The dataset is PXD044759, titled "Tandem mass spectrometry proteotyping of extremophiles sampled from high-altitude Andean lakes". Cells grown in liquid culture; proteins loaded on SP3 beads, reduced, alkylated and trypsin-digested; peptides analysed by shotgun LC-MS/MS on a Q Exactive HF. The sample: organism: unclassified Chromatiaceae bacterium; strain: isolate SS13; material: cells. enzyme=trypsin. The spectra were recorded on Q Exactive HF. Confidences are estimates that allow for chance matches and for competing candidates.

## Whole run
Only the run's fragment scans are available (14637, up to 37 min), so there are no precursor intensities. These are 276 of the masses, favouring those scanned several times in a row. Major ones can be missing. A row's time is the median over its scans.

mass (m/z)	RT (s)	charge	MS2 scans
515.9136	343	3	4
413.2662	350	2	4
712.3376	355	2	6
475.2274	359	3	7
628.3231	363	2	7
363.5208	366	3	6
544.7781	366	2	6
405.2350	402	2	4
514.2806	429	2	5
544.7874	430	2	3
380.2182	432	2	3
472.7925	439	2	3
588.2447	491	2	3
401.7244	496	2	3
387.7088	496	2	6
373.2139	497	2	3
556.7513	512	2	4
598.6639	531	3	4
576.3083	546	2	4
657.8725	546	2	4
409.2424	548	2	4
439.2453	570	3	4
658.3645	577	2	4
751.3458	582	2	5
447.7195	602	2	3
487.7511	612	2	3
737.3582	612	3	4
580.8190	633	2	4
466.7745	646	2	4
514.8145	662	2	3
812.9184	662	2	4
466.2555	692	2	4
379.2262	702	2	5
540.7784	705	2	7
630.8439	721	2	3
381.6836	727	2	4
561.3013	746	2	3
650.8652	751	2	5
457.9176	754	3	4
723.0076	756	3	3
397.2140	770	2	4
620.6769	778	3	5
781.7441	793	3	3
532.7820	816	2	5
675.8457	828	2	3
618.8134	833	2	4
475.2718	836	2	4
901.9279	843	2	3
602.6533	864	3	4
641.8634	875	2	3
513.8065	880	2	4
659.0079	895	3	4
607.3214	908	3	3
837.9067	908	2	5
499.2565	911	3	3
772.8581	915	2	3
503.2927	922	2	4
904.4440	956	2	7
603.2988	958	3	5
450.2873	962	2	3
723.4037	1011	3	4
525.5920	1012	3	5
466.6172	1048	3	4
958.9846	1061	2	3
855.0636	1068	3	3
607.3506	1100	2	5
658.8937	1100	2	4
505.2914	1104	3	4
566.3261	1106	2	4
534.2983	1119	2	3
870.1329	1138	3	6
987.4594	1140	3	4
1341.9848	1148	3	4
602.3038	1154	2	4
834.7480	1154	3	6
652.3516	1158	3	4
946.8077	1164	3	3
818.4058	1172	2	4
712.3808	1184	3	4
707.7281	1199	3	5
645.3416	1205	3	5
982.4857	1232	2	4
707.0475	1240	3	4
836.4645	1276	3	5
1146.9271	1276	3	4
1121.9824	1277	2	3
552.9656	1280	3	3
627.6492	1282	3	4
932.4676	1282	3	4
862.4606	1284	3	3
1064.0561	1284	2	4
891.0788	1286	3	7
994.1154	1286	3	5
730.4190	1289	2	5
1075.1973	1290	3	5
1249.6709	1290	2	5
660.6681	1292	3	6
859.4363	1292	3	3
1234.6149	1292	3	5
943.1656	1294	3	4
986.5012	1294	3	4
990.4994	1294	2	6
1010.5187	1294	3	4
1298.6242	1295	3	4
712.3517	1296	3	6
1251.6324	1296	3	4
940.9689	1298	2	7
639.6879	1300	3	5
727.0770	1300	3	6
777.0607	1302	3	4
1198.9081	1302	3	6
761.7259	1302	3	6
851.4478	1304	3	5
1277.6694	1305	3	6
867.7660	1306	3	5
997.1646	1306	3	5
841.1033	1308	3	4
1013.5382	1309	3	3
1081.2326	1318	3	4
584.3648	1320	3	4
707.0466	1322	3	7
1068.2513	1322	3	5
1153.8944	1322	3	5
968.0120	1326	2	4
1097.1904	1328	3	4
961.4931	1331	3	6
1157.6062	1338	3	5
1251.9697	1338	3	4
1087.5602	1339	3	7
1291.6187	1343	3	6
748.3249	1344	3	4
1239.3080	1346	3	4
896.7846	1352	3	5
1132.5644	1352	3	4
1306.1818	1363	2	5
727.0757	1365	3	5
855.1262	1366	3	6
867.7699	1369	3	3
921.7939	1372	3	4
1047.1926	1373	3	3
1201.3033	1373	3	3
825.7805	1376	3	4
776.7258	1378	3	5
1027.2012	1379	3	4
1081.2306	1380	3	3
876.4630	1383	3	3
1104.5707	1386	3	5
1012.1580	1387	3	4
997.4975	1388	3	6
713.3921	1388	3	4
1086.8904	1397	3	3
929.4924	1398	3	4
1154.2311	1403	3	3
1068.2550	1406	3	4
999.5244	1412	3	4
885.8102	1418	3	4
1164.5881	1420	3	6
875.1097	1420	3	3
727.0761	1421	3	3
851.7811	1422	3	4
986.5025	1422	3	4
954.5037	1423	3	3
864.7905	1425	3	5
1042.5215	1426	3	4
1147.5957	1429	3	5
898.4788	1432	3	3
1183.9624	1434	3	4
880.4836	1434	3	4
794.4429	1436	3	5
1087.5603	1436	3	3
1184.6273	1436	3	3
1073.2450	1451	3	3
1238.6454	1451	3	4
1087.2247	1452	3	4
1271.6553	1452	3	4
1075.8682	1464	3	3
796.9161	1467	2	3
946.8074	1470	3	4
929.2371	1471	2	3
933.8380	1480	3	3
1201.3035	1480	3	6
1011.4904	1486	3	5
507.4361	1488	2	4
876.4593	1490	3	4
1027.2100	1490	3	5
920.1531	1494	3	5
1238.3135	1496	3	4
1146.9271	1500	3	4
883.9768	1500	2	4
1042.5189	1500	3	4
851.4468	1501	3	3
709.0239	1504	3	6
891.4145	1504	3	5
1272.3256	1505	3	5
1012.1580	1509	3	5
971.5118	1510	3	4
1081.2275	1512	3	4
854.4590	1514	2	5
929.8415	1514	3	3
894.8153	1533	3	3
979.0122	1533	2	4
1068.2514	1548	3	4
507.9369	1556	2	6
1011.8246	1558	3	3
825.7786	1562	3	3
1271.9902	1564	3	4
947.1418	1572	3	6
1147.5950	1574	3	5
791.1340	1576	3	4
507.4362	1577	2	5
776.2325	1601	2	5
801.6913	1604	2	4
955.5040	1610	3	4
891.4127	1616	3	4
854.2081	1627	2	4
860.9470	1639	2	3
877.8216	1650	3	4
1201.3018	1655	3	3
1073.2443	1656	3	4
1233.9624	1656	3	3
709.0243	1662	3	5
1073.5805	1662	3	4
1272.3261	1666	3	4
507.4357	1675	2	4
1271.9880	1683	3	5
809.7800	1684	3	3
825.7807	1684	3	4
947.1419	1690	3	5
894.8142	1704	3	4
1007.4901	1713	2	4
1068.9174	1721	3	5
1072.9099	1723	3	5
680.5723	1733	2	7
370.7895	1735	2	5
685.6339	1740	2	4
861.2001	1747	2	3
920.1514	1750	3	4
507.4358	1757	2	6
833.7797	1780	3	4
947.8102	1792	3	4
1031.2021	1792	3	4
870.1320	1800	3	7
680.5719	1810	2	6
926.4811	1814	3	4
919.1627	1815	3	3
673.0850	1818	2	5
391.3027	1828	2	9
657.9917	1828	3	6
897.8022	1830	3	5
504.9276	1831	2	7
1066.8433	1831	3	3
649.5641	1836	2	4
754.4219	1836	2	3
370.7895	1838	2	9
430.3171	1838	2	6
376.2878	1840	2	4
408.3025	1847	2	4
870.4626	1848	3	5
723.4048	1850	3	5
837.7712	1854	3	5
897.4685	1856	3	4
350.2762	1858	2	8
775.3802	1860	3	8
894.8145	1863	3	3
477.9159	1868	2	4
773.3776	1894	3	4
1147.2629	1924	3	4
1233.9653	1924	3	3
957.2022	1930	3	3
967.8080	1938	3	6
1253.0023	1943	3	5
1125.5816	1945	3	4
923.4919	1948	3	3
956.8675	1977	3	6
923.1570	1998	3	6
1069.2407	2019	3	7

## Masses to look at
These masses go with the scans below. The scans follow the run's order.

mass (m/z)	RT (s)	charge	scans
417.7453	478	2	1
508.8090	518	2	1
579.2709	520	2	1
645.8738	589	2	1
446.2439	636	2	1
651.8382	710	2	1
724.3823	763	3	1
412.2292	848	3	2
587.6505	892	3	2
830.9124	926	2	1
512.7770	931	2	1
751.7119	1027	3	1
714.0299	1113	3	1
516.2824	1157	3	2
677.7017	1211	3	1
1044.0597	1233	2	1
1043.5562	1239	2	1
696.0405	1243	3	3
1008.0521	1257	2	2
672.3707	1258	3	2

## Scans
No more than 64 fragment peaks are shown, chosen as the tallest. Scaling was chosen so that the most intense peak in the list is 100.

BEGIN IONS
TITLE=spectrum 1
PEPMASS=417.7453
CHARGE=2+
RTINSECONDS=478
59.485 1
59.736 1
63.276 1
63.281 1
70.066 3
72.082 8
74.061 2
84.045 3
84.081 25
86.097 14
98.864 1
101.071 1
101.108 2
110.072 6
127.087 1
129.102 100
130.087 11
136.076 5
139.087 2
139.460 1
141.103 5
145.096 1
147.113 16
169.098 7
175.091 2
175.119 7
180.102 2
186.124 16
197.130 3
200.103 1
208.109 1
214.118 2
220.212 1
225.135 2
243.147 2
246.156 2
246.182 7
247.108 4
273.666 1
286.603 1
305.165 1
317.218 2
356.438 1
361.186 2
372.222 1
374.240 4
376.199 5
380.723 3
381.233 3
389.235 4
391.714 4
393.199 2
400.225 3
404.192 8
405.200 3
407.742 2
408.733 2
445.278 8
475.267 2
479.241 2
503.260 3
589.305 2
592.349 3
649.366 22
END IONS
Leading candidate: GKGFAGAVK
Probability: 0.99
Other contenders: none in contention
Peak identities: {"147.113": "y1 +K", "246.182": "y2 +V", "317.218": "y3 +A", "374.240": "y4 +G", "445.278": "y5 +A", "592.349": "y6 +F", "649.366": "y7 +G", "389.235": "y8++ +K", "186.124": "b2 +GK", "243.147": "b3 +G", "589.305": "b7", "129.102": "y1-H2O", "130.087": "y1-NH3", "380.723": "y8-NH3++", "169.098": "b2-NH3", "225.135": "b3-H2O", "200.103": "int. AGA", "72.082": "V immonium", "84.081": "K-NH3 immonium", "101.108": "K immonium"}

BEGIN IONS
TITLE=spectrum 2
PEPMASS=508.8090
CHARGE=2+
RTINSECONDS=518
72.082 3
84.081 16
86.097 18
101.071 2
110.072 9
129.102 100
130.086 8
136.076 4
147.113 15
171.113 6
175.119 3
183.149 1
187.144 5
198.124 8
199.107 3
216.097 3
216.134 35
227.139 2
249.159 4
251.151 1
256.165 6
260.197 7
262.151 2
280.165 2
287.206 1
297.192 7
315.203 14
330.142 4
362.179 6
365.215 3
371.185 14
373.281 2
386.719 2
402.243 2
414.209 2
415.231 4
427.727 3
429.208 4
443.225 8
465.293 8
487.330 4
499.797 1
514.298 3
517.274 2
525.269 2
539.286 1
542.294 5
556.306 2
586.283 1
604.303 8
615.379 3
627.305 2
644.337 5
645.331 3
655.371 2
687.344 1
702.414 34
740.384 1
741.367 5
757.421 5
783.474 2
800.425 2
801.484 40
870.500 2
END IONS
Leading candidate: SKVSQNIIK
Probability: 0.99
Other contenders: none in contention
Peak identities: {"147.113": "y1 +K", "260.197": "y2 +I", "373.281": "y3 +I", "615.379": "y5 +QN", "702.414": "y6 +S", "801.484": "y7 +V", "465.293": "y8++ +K", "216.134": "b2 +SK", "315.203": "b3 +V", "644.337": "b6 +SQN", "757.421": "b7 +I", "870.500": "b8 +I", "129.102": "y1-H2O", "130.086": "y1-NH3", "783.474": "y7-H2O", "198.124": "b2-H2O", "199.107": "b2-NH3", "297.192": "b3-H2O", "627.305": "b6-NH3", "287.206": "a3", "216.097": "int. SQ", "330.142": "int. SQN", "429.208": "int. VSQN", "443.225": "int. SQNI", "72.082": "V immonium", "84.081": "K-NH3 immonium", "86.097": "L/I immonium", "101.071": "Q immonium"}

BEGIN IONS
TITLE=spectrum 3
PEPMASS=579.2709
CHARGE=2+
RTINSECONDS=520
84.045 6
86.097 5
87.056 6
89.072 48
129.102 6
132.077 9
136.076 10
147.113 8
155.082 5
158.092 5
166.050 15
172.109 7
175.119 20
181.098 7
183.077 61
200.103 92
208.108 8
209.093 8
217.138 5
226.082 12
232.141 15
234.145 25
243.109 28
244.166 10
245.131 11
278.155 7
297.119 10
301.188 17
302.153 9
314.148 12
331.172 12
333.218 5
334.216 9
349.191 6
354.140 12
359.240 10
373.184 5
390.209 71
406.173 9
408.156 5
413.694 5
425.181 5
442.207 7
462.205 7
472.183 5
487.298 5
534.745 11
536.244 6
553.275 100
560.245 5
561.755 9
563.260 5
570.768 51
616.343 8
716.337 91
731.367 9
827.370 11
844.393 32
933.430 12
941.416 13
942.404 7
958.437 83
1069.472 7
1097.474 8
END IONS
Leading candidate: AQNQYYGTGR
Probability: 0.99
Other contenders: none in contention
Peak identities: {"175.119": "y1 +R", "232.141": "y2 +G", "390.209": "y4 +GT", "553.275": "y5 +Y", "716.337": "y6 +Y", "844.393": "y7 +Q", "958.437": "y8 +N", "200.103": "b2 +AQ", "314.148": "b3 +N", "442.207": "b4 +Q", "158.092": "y1-NH3", "373.184": "y4-NH3", "536.244": "y5-NH3", "827.370": "y7-NH3", "413.694": "y7-H2O++", "941.416": "y8-NH3", "1069.472": "y9-NH3", "534.745": "y9-H2O++", "183.077": "b2-NH3", "297.119": "b3-NH3", "425.181": "b4-NH3", "172.109": "a2", "243.109": "int. QN", "406.173": "int. NQY", "84.045": "Q-NH3 immonium", "87.056": "N immonium", "136.076": "Y immonium"}

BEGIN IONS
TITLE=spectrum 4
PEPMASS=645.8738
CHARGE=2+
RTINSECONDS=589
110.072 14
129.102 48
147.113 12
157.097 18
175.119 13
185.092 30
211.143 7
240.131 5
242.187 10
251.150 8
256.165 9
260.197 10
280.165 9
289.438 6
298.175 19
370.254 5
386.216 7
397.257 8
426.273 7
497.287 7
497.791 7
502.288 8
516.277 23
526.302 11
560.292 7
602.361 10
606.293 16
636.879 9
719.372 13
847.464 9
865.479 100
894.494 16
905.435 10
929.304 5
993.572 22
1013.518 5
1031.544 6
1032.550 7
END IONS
Leading candidate: SPIKPLEEHIK
Probability: 0.99
Other contenders: none in contention
Peak identities: {"147.113": "y1 +K", "260.197": "y2 +I", "397.257": "y3 +H", "526.302": "y4 +E", "865.479": "y7 +PLE", "993.572": "y8 +K", "497.287": "y8++", "602.361": "y10++ +PI", "185.092": "b2 +SP", "298.175": "b3 +I", "426.273": "b4 +K", "894.494": "b8", "1031.544": "b9 +H", "516.277": "b9++", "129.102": "y1-H2O", "242.187": "y2-H2O", "847.464": "y7-H2O", "280.165": "b3-H2O", "157.097": "a2", "636.879": "parent-H2O++", "211.143": "int. PI", "251.150": "int. HI", "606.293": "int. PLEEH", "719.372": "int. PLEEHI", "110.072": "H immonium", "497.791": "y8++ isotope", "1032.550": "b9 isotope"}

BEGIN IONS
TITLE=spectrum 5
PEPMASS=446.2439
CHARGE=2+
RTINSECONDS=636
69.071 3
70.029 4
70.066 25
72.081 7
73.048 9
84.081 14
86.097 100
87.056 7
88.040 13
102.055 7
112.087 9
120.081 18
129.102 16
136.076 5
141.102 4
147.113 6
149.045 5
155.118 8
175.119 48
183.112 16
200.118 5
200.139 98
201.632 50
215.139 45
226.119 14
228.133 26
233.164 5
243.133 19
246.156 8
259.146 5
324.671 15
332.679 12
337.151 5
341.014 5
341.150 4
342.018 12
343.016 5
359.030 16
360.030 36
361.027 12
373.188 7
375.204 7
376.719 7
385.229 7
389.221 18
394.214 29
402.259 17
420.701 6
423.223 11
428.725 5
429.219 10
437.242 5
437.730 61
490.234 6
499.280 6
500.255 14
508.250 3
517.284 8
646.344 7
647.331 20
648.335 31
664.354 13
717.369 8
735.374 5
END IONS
Leading candidate: NLFDARR
Probability: 0.65
Other contenders: none in contention
Peak identities: {"175.119": "y1 +R", "402.259": "y3 +AR", "517.284": "y4 +D", "259.146": "y4++", "664.354": "y5 +F", "332.679": "y5++", "389.221": "y6++ +L", "228.133": "b2 +NL", "375.204": "b3 +F", "490.234": "b4 +D", "717.369": "b6 +AR", "385.229": "y3-NH3", "499.280": "y4-H2O", "500.255": "y4-NH3", "646.344": "y5-H2O", "647.331": "y5-NH3", "87.056": "a1", "200.139": "a2", "437.242": "parent-H2O++", "437.730": "parent-NH3++", "86.097": "L/I immonium", "88.040": "D immonium", "112.087": "R-NH3 immonium", "120.081": "F immonium"}

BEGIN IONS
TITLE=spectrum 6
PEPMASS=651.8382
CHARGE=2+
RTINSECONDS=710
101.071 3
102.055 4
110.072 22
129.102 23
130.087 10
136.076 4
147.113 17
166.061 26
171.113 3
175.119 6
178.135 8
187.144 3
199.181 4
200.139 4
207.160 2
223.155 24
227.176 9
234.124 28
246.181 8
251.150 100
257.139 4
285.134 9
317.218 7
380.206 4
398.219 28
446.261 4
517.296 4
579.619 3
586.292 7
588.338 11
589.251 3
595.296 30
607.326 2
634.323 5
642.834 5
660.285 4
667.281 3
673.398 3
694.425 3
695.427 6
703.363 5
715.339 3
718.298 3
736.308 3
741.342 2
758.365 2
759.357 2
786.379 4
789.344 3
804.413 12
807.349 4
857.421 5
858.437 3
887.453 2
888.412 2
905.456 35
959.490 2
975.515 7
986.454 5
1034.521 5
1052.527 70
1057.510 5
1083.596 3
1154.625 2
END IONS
Leading candidate: no reliable match

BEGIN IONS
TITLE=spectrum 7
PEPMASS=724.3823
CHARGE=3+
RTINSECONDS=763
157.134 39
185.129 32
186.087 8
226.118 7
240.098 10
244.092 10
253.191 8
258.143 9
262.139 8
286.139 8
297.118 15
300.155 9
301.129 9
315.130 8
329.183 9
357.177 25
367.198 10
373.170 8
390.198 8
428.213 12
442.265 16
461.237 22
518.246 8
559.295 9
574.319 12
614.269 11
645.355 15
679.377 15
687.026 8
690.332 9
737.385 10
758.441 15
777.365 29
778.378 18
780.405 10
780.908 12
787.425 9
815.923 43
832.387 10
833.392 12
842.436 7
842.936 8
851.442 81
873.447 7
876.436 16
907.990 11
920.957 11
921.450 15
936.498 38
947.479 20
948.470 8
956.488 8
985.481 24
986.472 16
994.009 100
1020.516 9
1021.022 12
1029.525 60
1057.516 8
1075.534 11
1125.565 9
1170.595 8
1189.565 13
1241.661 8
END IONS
Leading candidate: IADGLAASDRAEKDLALAQDK
Probability: 0.99
Other contenders: none in contention
Peak identities: {"262.139": "y2 +DK", "390.198": "y3 +Q", "461.237": "y4 +A", "574.319": "y5 +L", "645.355": "y6 +A", "758.441": "y7 +L", "679.377": "y12++", "780.405": "y14++ +SD", "815.923": "y15++ +A", "851.442": "y16++ +A", "907.990": "y17++ +L", "936.498": "y18++ +G", "994.009": "y19++ +D", "1029.525": "y20++ +A", "185.129": "b2 +IA", "300.155": "b3 +D", "357.177": "b4 +G", "373.170": "y3-NH3", "842.436": "y16-H2O++", "842.936": "y16-NH3++", "1020.516": "y20-H2O++", "1021.022": "y20-NH3++", "157.134": "a2", "329.183": "a4", "244.092": "int. QD", "258.143": "int. EK", "286.139": "int. DGL", "315.130": "int. AQD", "428.213": "int. LAQD", "780.908": "y14++ isotope"}

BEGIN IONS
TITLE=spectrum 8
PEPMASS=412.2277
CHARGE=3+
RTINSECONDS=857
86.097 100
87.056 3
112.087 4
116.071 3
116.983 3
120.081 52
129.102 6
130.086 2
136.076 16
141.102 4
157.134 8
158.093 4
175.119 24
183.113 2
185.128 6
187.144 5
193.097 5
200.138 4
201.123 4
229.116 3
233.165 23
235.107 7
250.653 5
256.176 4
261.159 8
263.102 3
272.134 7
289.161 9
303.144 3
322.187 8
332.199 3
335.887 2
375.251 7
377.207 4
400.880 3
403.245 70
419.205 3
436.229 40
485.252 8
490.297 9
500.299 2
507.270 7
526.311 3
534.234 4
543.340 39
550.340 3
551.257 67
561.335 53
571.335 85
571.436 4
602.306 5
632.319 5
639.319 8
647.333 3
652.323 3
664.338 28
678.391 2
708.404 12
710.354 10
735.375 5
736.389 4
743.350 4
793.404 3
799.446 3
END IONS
Leading candidate: RVFPAIDFNR
Probability: 0.99
Other contenders: none in contention
Peak identities: {"175.119": "y1 +R", "289.161": "y2 +N", "436.229": "y3 +F", "551.257": "y4 +D", "664.338": "y5 +I", "735.375": "y6 +A", "256.176": "b2 +RV", "403.245": "b3 +F", "500.299": "b4 +P", "250.653": "b4++", "571.335": "b5 +A", "799.446": "b7 +ID", "158.093": "y1-NH3", "272.134": "y2-NH3", "419.205": "y3-NH3", "534.234": "y4-NH3", "120.081": "b2-NH3++", "375.251": "a3", "543.340": "a5", "157.134": "int. AI-CO", "185.128": "int. AI", "235.107": "int. DF-CO", "263.102": "int. DF", "86.097": "L/I immonium", "87.056": "N immonium", "112.087": "R-NH3 immonium"}

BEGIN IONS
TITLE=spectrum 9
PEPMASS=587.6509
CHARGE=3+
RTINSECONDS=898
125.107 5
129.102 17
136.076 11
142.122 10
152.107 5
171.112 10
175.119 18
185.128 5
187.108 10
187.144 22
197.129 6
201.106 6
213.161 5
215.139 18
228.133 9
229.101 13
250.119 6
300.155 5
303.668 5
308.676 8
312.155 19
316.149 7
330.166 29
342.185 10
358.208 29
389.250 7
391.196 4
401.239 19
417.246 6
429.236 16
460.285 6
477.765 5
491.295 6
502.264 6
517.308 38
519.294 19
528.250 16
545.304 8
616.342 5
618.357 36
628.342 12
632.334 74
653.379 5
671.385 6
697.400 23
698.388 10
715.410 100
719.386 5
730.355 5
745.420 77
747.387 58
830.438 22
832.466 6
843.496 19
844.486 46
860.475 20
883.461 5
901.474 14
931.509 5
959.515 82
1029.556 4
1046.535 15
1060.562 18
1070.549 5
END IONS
Leading candidate: no reliable match

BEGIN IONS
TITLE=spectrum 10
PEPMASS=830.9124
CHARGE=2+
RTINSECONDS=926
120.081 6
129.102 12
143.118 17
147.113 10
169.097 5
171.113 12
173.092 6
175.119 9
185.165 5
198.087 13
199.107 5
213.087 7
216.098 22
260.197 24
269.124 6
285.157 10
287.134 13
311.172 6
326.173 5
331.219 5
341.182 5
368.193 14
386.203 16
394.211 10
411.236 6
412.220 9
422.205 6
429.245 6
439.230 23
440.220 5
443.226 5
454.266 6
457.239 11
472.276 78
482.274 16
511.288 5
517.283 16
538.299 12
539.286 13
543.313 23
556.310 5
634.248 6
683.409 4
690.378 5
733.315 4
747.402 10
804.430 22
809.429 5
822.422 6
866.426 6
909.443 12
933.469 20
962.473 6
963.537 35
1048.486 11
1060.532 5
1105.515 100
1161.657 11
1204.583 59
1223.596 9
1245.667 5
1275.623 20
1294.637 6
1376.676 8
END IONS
Leading candidate: GLNTAVGDEGGFAPDLK
Probability: 0.99
Other contenders: none in contention
Peak identities: {"147.113": "y1 +K", "260.197": "y2 +L", "472.276": "y4 +PD", "543.313": "y5 +A", "690.378": "y6 +F", "747.402": "y7 +G", "804.430": "y8 +G", "933.469": "y9 +E", "1048.486": "y10 +D", "1105.515": "y11 +G", "1204.583": "y12 +V", "1275.623": "y13 +A", "1376.676": "y14 +T", "171.113": "b2 +GL", "285.157": "b3 +N", "386.203": "b4 +T", "457.239": "b5 +A", "556.310": "b6 +V", "129.102": "y1-H2O", "454.266": "y4-H2O", "368.193": "b4-H2O", "439.230": "b5-H2O", "538.299": "b6-H2O", "539.286": "b6-NH3", "143.118": "a2", "429.245": "a5", "169.097": "int. AP", "173.092": "int. TA", "198.087": "int. NT-H2O", "213.087": "int. PD", "216.098": "int. NT", "269.124": "int. NTA-H2O", "287.134": "int. NTA", "326.173": "int. PDL", "120.081": "F immonium"}

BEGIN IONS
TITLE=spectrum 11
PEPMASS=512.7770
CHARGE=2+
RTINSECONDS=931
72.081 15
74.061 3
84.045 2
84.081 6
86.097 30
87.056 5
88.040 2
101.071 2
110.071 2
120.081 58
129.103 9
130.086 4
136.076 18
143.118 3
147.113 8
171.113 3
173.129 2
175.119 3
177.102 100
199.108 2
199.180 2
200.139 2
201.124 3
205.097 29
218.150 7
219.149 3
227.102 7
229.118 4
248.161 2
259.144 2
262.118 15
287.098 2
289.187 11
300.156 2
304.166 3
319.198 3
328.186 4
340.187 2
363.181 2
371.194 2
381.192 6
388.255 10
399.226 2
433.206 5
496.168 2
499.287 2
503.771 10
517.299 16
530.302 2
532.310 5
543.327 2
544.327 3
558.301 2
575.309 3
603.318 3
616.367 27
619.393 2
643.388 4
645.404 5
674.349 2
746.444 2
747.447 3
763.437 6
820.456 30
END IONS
Leading candidate: GFGFVEVAAK
Probability: 0.99
Other contenders: none in contention
Peak identities: {"147.113": "y1 +K", "218.150": "y2 +A", "289.187": "y3 +A", "388.255": "y4 +V", "517.299": "y5 +E", "616.367": "y6 +V", "763.437": "y7 +F", "820.456": "y8 +G", "205.097": "b2 +GF", "262.118": "b3 +G", "129.103": "y1-H2O", "130.086": "y1-NH3", "200.139": "y2-H2O", "201.124": "y2-NH3", "499.287": "y5-H2O", "177.102": "a2", "503.771": "parent-H2O++", "143.118": "int. VA-CO", "171.113": "int. VA", "229.118": "int. VE", "300.156": "int. EVA", "304.166": "int. GFV", "328.186": "int. VEV", "371.194": "int. EVAA", "399.226": "int. VEVA", "433.206": "int. GFVE", "72.081": "V immonium", "84.045": "E-H2O immonium", "84.081": "K-NH3 immonium", "120.081": "F immonium"}

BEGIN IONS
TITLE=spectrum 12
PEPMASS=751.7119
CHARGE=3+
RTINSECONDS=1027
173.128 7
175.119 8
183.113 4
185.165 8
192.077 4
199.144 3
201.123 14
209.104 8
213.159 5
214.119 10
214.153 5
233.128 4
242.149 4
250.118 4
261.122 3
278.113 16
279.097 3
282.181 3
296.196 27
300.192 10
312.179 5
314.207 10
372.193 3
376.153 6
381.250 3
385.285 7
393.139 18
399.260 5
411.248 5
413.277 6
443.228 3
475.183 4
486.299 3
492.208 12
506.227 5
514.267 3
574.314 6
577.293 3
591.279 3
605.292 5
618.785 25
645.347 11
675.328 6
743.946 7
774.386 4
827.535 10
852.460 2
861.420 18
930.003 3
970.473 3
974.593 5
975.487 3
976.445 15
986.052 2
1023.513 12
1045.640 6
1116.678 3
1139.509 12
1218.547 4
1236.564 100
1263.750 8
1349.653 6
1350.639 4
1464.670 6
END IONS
Leading candidate: ISLVVNYDIPYDSEAYVHR
Probability: 0.99
Other contenders: none in contention
Peak identities: {"175.119": "y1 +R", "312.179": "y2 +H", "411.248": "y3 +V", "574.314": "y4 +Y", "645.347": "y5 +A", "774.386": "y6 +E", "861.420": "y7 +S", "976.445": "y8 +D", "1139.509": "y9 +Y", "1236.564": "y10 +P", "618.785": "y10++", "1349.653": "y11 +I", "675.328": "y11++", "1464.670": "y12 +D", "970.473": "y16++", "201.123": "b2 +IS", "314.207": "b3 +L", "413.277": "b4 +V", "1218.547": "y10-H2O", "183.113": "b2-H2O", "296.196": "b3-H2O", "173.128": "a2", "185.165": "int. LV-CO", "199.144": "int. VV", "213.159": "int. LV", "214.119": "int. VN", "233.128": "int. PY-CO", "250.118": "int. NY-CO", "261.122": "int. PY", "278.113": "int. NY", "279.097": "int. YD", "282.181": "int. SLV-H2O", "300.192": "int. SLV", "376.153": "int. PYD", "393.139": "int. NYD", "399.260": "int. SLVV", "492.208": "int. VNYD", "506.227": "int. NYDI"}

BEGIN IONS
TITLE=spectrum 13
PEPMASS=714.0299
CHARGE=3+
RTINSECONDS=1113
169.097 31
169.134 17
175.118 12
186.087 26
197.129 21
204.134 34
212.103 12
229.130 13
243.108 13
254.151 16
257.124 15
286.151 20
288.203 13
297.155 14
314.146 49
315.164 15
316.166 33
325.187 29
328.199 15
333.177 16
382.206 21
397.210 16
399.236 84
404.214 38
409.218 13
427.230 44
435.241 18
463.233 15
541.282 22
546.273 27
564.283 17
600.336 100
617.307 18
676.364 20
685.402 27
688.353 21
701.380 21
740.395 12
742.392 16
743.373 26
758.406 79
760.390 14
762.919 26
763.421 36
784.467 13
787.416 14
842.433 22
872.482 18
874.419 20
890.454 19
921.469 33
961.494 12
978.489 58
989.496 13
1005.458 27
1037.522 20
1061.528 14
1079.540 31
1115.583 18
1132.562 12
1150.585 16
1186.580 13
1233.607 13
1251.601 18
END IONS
Leading candidate: AGGAGIPAFFTATGYGTPVAEGK
Probability: 0.99
Other contenders: none in contention
Peak identities: {"204.134": "y2 +GK", "333.177": "y3 +E", "404.214": "y4 +A", "600.336": "y6 +PV", "701.380": "y7 +T", "758.406": "y8 +G", "921.469": "y9 +Y", "978.489": "y10 +G", "1079.540": "y11 +T", "1150.585": "y12 +A", "186.087": "b3 +AGG", "257.124": "b4 +A", "314.146": "b5 +G", "427.230": "b6 +I", "742.392": "b9 +PAF", "315.164": "y3-H2O", "740.395": "y8-H2O", "1132.562": "y12-H2O", "1233.607": "y13-H2O", "617.307": "y13-H2O++", "409.218": "b6-H2O", "229.130": "a4", "286.151": "a5", "399.236": "a6", "169.097": "int. PA", "169.134": "int. PV-CO", "197.129": "int. PV", "243.108": "int. GGAG", "316.166": "int. PAF", "397.210": "int. PVAE", "463.233": "int. PAFF", "564.283": "int. PAFFT"}

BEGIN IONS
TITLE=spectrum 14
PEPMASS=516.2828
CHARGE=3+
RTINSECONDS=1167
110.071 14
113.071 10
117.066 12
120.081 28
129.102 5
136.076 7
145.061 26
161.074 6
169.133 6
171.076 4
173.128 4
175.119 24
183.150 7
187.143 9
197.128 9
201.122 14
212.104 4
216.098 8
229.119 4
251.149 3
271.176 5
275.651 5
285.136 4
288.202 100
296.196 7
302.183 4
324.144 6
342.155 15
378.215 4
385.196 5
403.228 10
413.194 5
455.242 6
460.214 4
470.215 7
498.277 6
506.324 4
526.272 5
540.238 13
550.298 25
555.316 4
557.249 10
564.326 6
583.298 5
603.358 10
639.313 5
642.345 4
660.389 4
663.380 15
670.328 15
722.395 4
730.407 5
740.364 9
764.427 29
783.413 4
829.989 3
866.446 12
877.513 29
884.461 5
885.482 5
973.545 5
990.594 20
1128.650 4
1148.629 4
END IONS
Leading candidate: SGAGFHILTIFDIR
Probability: 0.99
Other contenders: none in contention
Peak identities: {"175.119": "y1 +R", "288.202": "y2 +I", "403.228": "y3 +D", "550.298": "y4 +F", "275.651": "y4++", "663.380": "y5 +I", "764.427": "y6 +T", "877.513": "y7 +L", "990.594": "y8 +I", "564.326": "y9++ +H", "730.407": "y13++", "145.061": "b2 +SG", "216.098": "b3 +A", "557.249": "b6 +GFH", "670.328": "b7 +I", "783.413": "b8 +L", "884.461": "b9 +T", "271.176": "y2-NH3", "866.446": "b9-H2O", "117.066": "a2", "201.122": "int. DI-CO", "229.119": "int. DI", "251.149": "int. HI", "285.136": "int. FH", "342.155": "int. GFH", "413.194": "int. AGFH", "455.242": "int. GFHI", "110.071": "H immonium", "120.081": "F immonium"}

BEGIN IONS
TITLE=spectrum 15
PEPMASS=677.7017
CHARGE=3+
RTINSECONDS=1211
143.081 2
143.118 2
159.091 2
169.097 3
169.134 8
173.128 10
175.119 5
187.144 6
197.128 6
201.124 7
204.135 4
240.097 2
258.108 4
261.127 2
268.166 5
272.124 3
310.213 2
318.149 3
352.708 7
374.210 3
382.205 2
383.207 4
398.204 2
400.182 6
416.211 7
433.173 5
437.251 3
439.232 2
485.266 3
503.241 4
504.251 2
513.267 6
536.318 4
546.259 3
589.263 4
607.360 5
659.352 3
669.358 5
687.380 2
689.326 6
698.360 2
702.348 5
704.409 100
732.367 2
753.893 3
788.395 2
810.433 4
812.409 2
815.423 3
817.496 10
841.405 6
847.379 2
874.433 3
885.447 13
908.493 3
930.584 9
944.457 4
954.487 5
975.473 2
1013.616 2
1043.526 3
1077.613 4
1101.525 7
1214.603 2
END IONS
Leading candidate: AAEQIGVDGIM[+15.9949]LLPAVVYR
Probability: 0.99
Other contenders: none in contention
Peak identities: {"175.119": "y1 +R", "437.251": "y3 +VY", "536.318": "y4 +V", "607.360": "y5 +A", "704.409": "y6 +P", "352.708": "y6++", "817.496": "y7 +L", "930.584": "y8 +L", "1077.613": "y9 +M[+15.9949]", "143.081": "b2 +AA", "272.124": "b3 +E", "400.182": "b4 +Q", "513.267": "b5 +I", "669.358": "b7 +GV", "841.405": "b9 +DG", "954.487": "b10 +I", "1101.525": "b11 +M[+15.9949]", "1214.603": "b12 +L", "687.380": "y6-NH3", "1013.616": "y9-CH4SO", "169.097": "int. PA", "240.097": "int. EQ-H2O", "258.108": "int. EQ", "261.127": "int. IM[+15.9949]", "268.166": "int. PAV", "318.149": "int. GIM[+15.9949]", "374.210": "int. IM[+15.9949]L", "433.173": "int. DGIM[+15.9949]"}
Looks chimeric with: KLTDEDIEVLSQYLGGLH, 3+, precursor 677.35. Ions: y4 383.207, y6 659.352, b8 944.457, b9 1043.526

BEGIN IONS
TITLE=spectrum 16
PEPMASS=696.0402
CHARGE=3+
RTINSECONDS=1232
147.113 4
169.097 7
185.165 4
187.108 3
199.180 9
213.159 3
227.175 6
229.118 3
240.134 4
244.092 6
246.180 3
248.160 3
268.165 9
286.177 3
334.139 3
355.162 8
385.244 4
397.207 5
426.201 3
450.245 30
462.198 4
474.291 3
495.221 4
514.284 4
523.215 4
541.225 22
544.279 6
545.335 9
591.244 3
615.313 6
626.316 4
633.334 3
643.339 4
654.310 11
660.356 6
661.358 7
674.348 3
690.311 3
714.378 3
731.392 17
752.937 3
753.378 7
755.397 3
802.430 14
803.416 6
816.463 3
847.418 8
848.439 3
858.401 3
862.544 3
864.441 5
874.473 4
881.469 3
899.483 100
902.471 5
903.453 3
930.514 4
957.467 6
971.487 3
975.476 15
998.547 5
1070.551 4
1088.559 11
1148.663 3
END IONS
Leading candidate: VSVVEFADQLVPAADADLVK
Probability: 0.50
Other contenders: VSVVEFADQLVPAADADIVK [0.50]
Peak identities (first sequence): {"147.113": "y1 +K", "246.180": "y2 +V", "474.291": "y4 +DL", "545.335": "y5 +A", "660.356": "y6 +D", "731.392": "y7 +A", "802.430": "y8 +A", "899.483": "y9 +P", "450.245": "y9++", "998.547": "y10 +V", "187.108": "b2 +VS", "286.177": "b3 +V", "385.244": "b4 +V", "514.284": "b5 +E", "661.358": "b6 +F", "847.418": "b8 +AD", "975.476": "b9 +Q", "1088.559": "b10 +L", "881.469": "y9-H2O", "169.097": "b2-H2O", "268.165": "b3-H2O", "643.339": "b6-H2O", "714.378": "b7-H2O", "957.467": "b9-H2O", "1070.551": "b10-H2O", "185.165": "int. LV-CO", "213.159": "int. LV", "229.118": "int. VE", "240.134": "int. PAA", "244.092": "int. DQ", "334.139": "int. FAD", "355.162": "int. PAAD", "426.201": "int. PAADA", "462.198": "int. FADQ", "541.225": "int. PAADAD"}

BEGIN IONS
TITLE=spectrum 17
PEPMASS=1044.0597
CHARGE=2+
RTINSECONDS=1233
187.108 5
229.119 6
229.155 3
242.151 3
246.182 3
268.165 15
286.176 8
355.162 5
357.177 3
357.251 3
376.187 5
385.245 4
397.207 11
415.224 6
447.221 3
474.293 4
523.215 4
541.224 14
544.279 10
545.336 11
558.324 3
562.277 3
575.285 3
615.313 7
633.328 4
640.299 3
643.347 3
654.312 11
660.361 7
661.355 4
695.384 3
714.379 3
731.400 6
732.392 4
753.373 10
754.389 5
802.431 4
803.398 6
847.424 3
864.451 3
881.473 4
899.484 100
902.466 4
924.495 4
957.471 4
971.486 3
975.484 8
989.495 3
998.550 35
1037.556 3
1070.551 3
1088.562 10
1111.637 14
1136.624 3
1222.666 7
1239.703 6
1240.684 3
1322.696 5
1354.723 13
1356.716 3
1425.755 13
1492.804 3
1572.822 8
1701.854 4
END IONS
Leading candidate: VSVVEFADQLVPAADADIVK selected as M+1
Probability: 0.85
Other contenders: VSVVEFADQLVPAADADLVK selected as M+1 [0.15]
Peak identities (first sequence): {"246.182": "y2 +VK", "474.293": "y4 +DI", "545.336": "y5 +A", "660.361": "y6 +D", "731.400": "y7 +A", "802.431": "y8 +A", "899.484": "y9 +P", "998.550": "y10 +V", "1111.637": "y11 +L", "1239.703": "y12 +Q", "1354.723": "y13 +D", "1425.755": "y14 +A", "1572.822": "y15 +F", "1701.854": "y16 +E", "187.108": "b2 +VS", "286.176": "b3 +V", "385.245": "b4 +V", "661.355": "b6 +EF", "732.392": "b7 +A", "847.424": "b8 +D", "975.484": "b9 +Q", "1088.562": "b10 +L", "229.155": "y2-NH3", "881.473": "y9-H2O", "1222.666": "y12-NH3", "268.165": "b3-H2O", "643.347": "b6-H2O", "714.379": "b7-H2O", "957.471": "b9-H2O", "1070.551": "b10-H2O", "357.251": "a4", "229.119": "int. VE", "242.151": "int. QL", "355.162": "int. PAAD", "357.177": "int. DQL", "376.187": "int. VEF", "447.221": "int. VEFA", "541.224": "int. PAADAD"}

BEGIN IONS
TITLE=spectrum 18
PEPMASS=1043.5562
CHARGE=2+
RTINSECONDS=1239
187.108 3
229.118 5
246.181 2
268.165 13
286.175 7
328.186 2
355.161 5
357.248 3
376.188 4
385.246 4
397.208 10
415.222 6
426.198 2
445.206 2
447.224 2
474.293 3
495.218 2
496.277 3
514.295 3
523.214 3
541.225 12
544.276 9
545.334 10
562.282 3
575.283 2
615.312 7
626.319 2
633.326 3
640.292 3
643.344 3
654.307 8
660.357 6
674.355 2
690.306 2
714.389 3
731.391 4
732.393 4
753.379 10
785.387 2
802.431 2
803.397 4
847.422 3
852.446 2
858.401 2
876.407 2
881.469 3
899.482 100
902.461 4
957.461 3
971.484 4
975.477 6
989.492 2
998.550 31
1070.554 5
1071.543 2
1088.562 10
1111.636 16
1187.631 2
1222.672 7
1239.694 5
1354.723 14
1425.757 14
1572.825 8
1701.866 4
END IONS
Leading candidate: VSVVEFADQLVPAADADLVK
Probability: 0.50
Other contenders: VSVVEFADQLVPAADADIVK [0.50]
Peak identities (first sequence): {"246.181": "y2 +VK", "474.293": "y4 +DL", "545.334": "y5 +A", "660.357": "y6 +D", "731.391": "y7 +A", "802.431": "y8 +A", "899.482": "y9 +P", "998.550": "y10 +V", "1111.636": "y11 +L", "1239.694": "y12 +Q", "1354.723": "y13 +D", "1425.757": "y14 +A", "1572.825": "y15 +F", "1701.866": "y16 +E", "187.108": "b2 +VS", "286.175": "b3 +V", "385.246": "b4 +V", "732.393": "b7 +EFA", "847.422": "b8 +D", "975.477": "b9 +Q", "1088.562": "b10 +L", "1187.631": "b11 +V", "881.469": "y9-H2O", "1222.672": "y12-NH3", "268.165": "b3-H2O", "496.277": "b5-H2O", "643.344": "b6-H2O", "714.389": "b7-H2O", "957.461": "b9-H2O", "1070.554": "b10-H2O", "1071.543": "b10-NH3", "357.248": "a4", "229.118": "int. VE", "328.186": "int. VVE", "355.161": "int. PAAD", "376.188": "int. VEF", "426.198": "int. PAADA", "447.224": "int. VEFA", "541.225": "int. PAADAD"}

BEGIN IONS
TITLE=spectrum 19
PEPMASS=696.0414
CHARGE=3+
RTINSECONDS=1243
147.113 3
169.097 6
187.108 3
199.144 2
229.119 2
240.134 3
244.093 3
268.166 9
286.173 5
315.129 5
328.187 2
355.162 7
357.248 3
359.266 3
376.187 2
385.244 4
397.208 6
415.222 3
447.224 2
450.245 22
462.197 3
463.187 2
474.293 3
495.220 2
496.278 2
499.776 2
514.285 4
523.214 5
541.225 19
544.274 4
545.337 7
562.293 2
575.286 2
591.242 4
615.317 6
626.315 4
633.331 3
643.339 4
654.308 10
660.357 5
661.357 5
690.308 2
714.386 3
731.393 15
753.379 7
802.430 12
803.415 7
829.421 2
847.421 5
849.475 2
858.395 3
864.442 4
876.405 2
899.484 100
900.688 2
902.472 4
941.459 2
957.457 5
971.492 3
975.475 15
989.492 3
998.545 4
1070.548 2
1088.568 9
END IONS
Leading candidate: VSVVEFADQLVPAADADLVK
Probability: 0.50
Other contenders: VSVVEFADQLVPAADADIVK [0.50]
Peak identities (first sequence): {"147.113": "y1 +K", "359.266": "y3 +LV", "474.293": "y4 +D", "660.357": "y6 +DA", "731.393": "y7 +A", "802.430": "y8 +A", "899.484": "y9 +P", "450.245": "y9++", "998.545": "y10 +V", "499.776": "y10++", "187.108": "b2 +VS", "286.173": "b3 +V", "385.244": "b4 +V", "514.285": "b5 +E", "661.357": "b6 +F", "847.421": "b8 +AD", "975.475": "b9 +Q", "1088.568": "b10 +L", "169.097": "b2-H2O", "268.166": "b3-H2O", "496.278": "b5-H2O", "643.339": "b6-H2O", "714.386": "b7-H2O", "1070.548": "b10-H2O", "357.248": "a4", "199.144": "int. VV", "229.119": "int. VE", "240.134": "int. PAA", "244.093": "int. DQ", "315.129": "int. ADQ", "328.187": "int. VVE", "355.162": "int. PAAD", "376.187": "int. VEF", "415.222": "int. SVVE", "447.224": "int. VEFA", "462.197": "int. FADQ", "541.225": "int. PAADAD"}

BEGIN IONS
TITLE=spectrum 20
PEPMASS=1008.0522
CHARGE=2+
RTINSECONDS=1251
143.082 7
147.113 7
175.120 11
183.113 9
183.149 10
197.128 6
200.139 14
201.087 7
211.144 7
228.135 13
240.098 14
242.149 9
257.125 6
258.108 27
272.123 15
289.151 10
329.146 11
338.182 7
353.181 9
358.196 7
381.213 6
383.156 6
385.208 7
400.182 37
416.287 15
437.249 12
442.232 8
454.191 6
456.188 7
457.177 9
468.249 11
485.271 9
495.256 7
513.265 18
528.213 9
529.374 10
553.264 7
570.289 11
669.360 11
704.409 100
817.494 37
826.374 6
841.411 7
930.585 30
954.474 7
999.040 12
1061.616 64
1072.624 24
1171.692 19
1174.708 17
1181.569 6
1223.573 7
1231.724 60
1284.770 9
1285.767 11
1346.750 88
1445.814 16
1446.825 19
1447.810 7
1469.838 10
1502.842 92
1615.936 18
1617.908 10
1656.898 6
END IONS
Compared with scan 15, the neutral mass is about 15.99 Da lighter. The peaks in common include scan 15's b7, b9, b10, y1, y3, y6, y7 and y8. Shifted by that mass: that scan's y9 to 1061.616.
Leading candidate: AAEQIGVDGIMLLPAVVYR
Probability: 0.99
Other contenders: none in contention
Peak identities: {"175.120": "y1 +R", "338.182": "y2 +Y", "437.249": "y3 +V", "704.409": "y6 +PAV", "817.494": "y7 +L", "930.585": "y8 +L", "1061.616": "y9 +M", "1174.708": "y10 +I", "1231.724": "y11 +G", "1346.750": "y12 +D", "1445.814": "y13 +V", "1502.842": "y14 +G", "1615.936": "y15 +I", "143.082": "b2 +AA", "272.123": "b3 +E", "400.182": "b4 +Q", "513.265": "b5 +I", "570.289": "b6 +G", "669.360": "b7 +V", "841.411": "b9 +DG", "954.474": "b10 +I", "383.156": "b4-NH3", "495.256": "b5-H2O", "553.264": "b6-NH3", "1181.569": "b12-NH3", "485.271": "a5", "999.040": "parent-H2O++", "183.149": "int. LP-CO", "201.087": "int. AE", "211.144": "int. LP", "240.098": "int. EQ-H2O", "242.149": "int. QI", "258.108": "int. EQ", "329.146": "int. AEQ", "385.208": "int. IGVD", "442.232": "int. AEQI", "1446.825": "y13 isotope"}

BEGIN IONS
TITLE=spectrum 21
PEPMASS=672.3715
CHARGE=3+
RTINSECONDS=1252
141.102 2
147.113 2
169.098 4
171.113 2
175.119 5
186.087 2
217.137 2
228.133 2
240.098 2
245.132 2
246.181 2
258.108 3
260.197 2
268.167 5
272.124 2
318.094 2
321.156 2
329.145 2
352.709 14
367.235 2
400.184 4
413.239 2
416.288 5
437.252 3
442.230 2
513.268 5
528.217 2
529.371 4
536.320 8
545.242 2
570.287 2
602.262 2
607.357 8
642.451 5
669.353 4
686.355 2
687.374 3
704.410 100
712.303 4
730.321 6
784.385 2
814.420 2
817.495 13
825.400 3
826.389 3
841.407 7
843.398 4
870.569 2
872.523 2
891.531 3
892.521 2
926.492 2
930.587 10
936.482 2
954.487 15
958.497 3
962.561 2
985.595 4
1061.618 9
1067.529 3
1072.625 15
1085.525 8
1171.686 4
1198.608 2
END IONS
The same neutral mass as scan 20, at another charge and at about the same time. Shared peaks include scan 20's b9, b10, y1, y3, y6, y7, y8 and y9.
Leading candidate: AAEQIGVDGIMLLPAVVYR
Probability: 0.99
Other contenders: none in contention
Peak identities: {"175.119": "y1 +R", "437.252": "y3 +VY", "536.320": "y4 +V", "607.357": "y5 +A", "704.410": "y6 +P", "352.709": "y6++", "817.495": "y7 +L", "930.587": "y8 +L", "1061.618": "y9 +M", "272.124": "b3 +AAE", "400.184": "b4 +Q", "513.268": "b5 +I", "570.287": "b6 +G", "669.353": "b7 +V", "784.385": "b8 +D", "841.407": "b9 +G", "954.487": "b10 +I", "1085.525": "b11 +M", "1198.608": "b12 +L", "321.156": "y2-NH3", "936.482": "b10-H2O", "1067.529": "b11-H2O", "926.492": "a10", "141.102": "int. PA-CO", "169.098": "int. PA", "171.113": "int. IG", "217.137": "int. IM-CO", "240.098": "int. EQ-H2O", "245.132": "int. IM", "258.108": "int. EQ", "268.167": "int. PAV", "329.145": "int. AEQ", "367.235": "int. PAVV", "442.230": "int. AEQI"}

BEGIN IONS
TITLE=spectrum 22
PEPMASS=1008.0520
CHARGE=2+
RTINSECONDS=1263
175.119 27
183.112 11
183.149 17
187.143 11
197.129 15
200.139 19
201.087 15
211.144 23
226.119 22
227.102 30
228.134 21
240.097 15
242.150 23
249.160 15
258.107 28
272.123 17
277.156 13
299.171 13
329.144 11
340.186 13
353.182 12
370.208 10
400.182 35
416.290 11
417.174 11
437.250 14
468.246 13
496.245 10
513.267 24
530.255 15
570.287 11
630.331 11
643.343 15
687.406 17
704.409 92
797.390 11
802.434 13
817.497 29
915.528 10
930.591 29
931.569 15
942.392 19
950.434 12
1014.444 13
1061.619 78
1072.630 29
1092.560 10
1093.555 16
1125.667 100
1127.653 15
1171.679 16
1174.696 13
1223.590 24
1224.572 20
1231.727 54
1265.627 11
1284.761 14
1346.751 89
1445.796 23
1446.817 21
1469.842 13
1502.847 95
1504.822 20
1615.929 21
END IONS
Same precursor as scan 20 and at about the same time. Shared peaks include scan 20's y7, y8, y9, y10, y11, y12, y14 and y15.
Leading candidate: AAEQIGVDGIMLLPAVVYR
Probability: 0.99
Other contenders: none in contention
Peak identities: {"175.119": "y1 +R", "437.250": "y3 +VY", "704.409": "y6 +PAV", "817.497": "y7 +L", "930.591": "y8 +L", "1061.619": "y9 +M", "1174.696": "y10 +I", "1231.727": "y11 +G", "1346.751": "y12 +D", "1502.847": "y14 +GV", "1615.929": "y15 +I", "272.123": "b3 +AAE", "400.182": "b4 +Q", "513.267": "b5 +I", "570.287": "b6 +G", "496.245": "b5-NH3", "183.149": "int. LP-CO", "201.087": "int. AE", "211.144": "int. LP", "240.097": "int. EQ-H2O", "242.150": "int. QI", "258.107": "int. EQ", "299.171": "int. QIG", "329.144": "int. AEQ"}

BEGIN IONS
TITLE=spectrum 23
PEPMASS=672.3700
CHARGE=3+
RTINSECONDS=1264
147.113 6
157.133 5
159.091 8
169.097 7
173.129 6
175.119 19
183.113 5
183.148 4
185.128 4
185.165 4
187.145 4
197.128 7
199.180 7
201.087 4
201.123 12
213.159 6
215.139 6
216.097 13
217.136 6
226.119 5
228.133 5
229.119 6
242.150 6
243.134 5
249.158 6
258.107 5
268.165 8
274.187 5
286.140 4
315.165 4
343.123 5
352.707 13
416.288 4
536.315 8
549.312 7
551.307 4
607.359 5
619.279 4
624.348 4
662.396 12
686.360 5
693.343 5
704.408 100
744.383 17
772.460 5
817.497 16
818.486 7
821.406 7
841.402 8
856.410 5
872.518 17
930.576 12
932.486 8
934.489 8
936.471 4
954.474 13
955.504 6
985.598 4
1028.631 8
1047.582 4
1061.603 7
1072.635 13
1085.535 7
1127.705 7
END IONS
The same neutral mass as scan 22, in a different charge state and at about the same time. The peaks in common include scan 22's y1, y6, y7, y8 and y9.
Leading candidate: AAEQIGVDGIMLLPAVVYR
Probability: 0.90
Other contenders: none in contention
Peak identities: {"175.119": "y1 +R", "536.315": "y4 +VVY", "607.359": "y5 +A", "704.408": "y6 +P", "352.707": "y6++", "817.497": "y7 +L", "930.576": "y8 +L", "1061.603": "y9 +M", "841.402": "b9", "954.474": "b10 +I", "1085.535": "b11 +M", "936.471": "b10-H2O", "268.165": "int. PAV", "286.140": "int. DGI"}

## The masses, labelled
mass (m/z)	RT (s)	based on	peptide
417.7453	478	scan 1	GKGFAGAVK
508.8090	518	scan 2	SKVSQNIIK
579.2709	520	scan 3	AQNQYYGTGR
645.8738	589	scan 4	SPIKPLEEHIK
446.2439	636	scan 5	NLFDARR (uncertain)
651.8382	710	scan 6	unknown
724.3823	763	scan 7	IADGLAASDRAEKDLALAQDK
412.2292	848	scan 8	RVFPAIDFNR
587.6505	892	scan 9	unknown
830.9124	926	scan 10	GLNTAVGDEGGFAPDLK
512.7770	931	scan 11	GFGFVEVAAK
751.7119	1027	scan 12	ISLVVNYDIPYDSEAYVHR
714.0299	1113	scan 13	AGGAGIPAFFTATGYGTPVAEGK
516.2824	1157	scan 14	SGAGFHILTIFDIR
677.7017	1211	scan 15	AAEQIGVDGIM[+15.9949]LLPAVVYR
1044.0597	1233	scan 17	VSVVEFADQLVPAADADIVK selected as M+1
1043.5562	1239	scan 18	VSVVEFADQLVPAADADLVK (I or L uncertain)
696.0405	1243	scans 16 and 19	VSVVEFADQLVPAADADLVK (I or L uncertain)
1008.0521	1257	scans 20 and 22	AAEQIGVDGIMLLPAVVYR
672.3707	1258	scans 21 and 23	AAEQIGVDGIMLLPAVVYR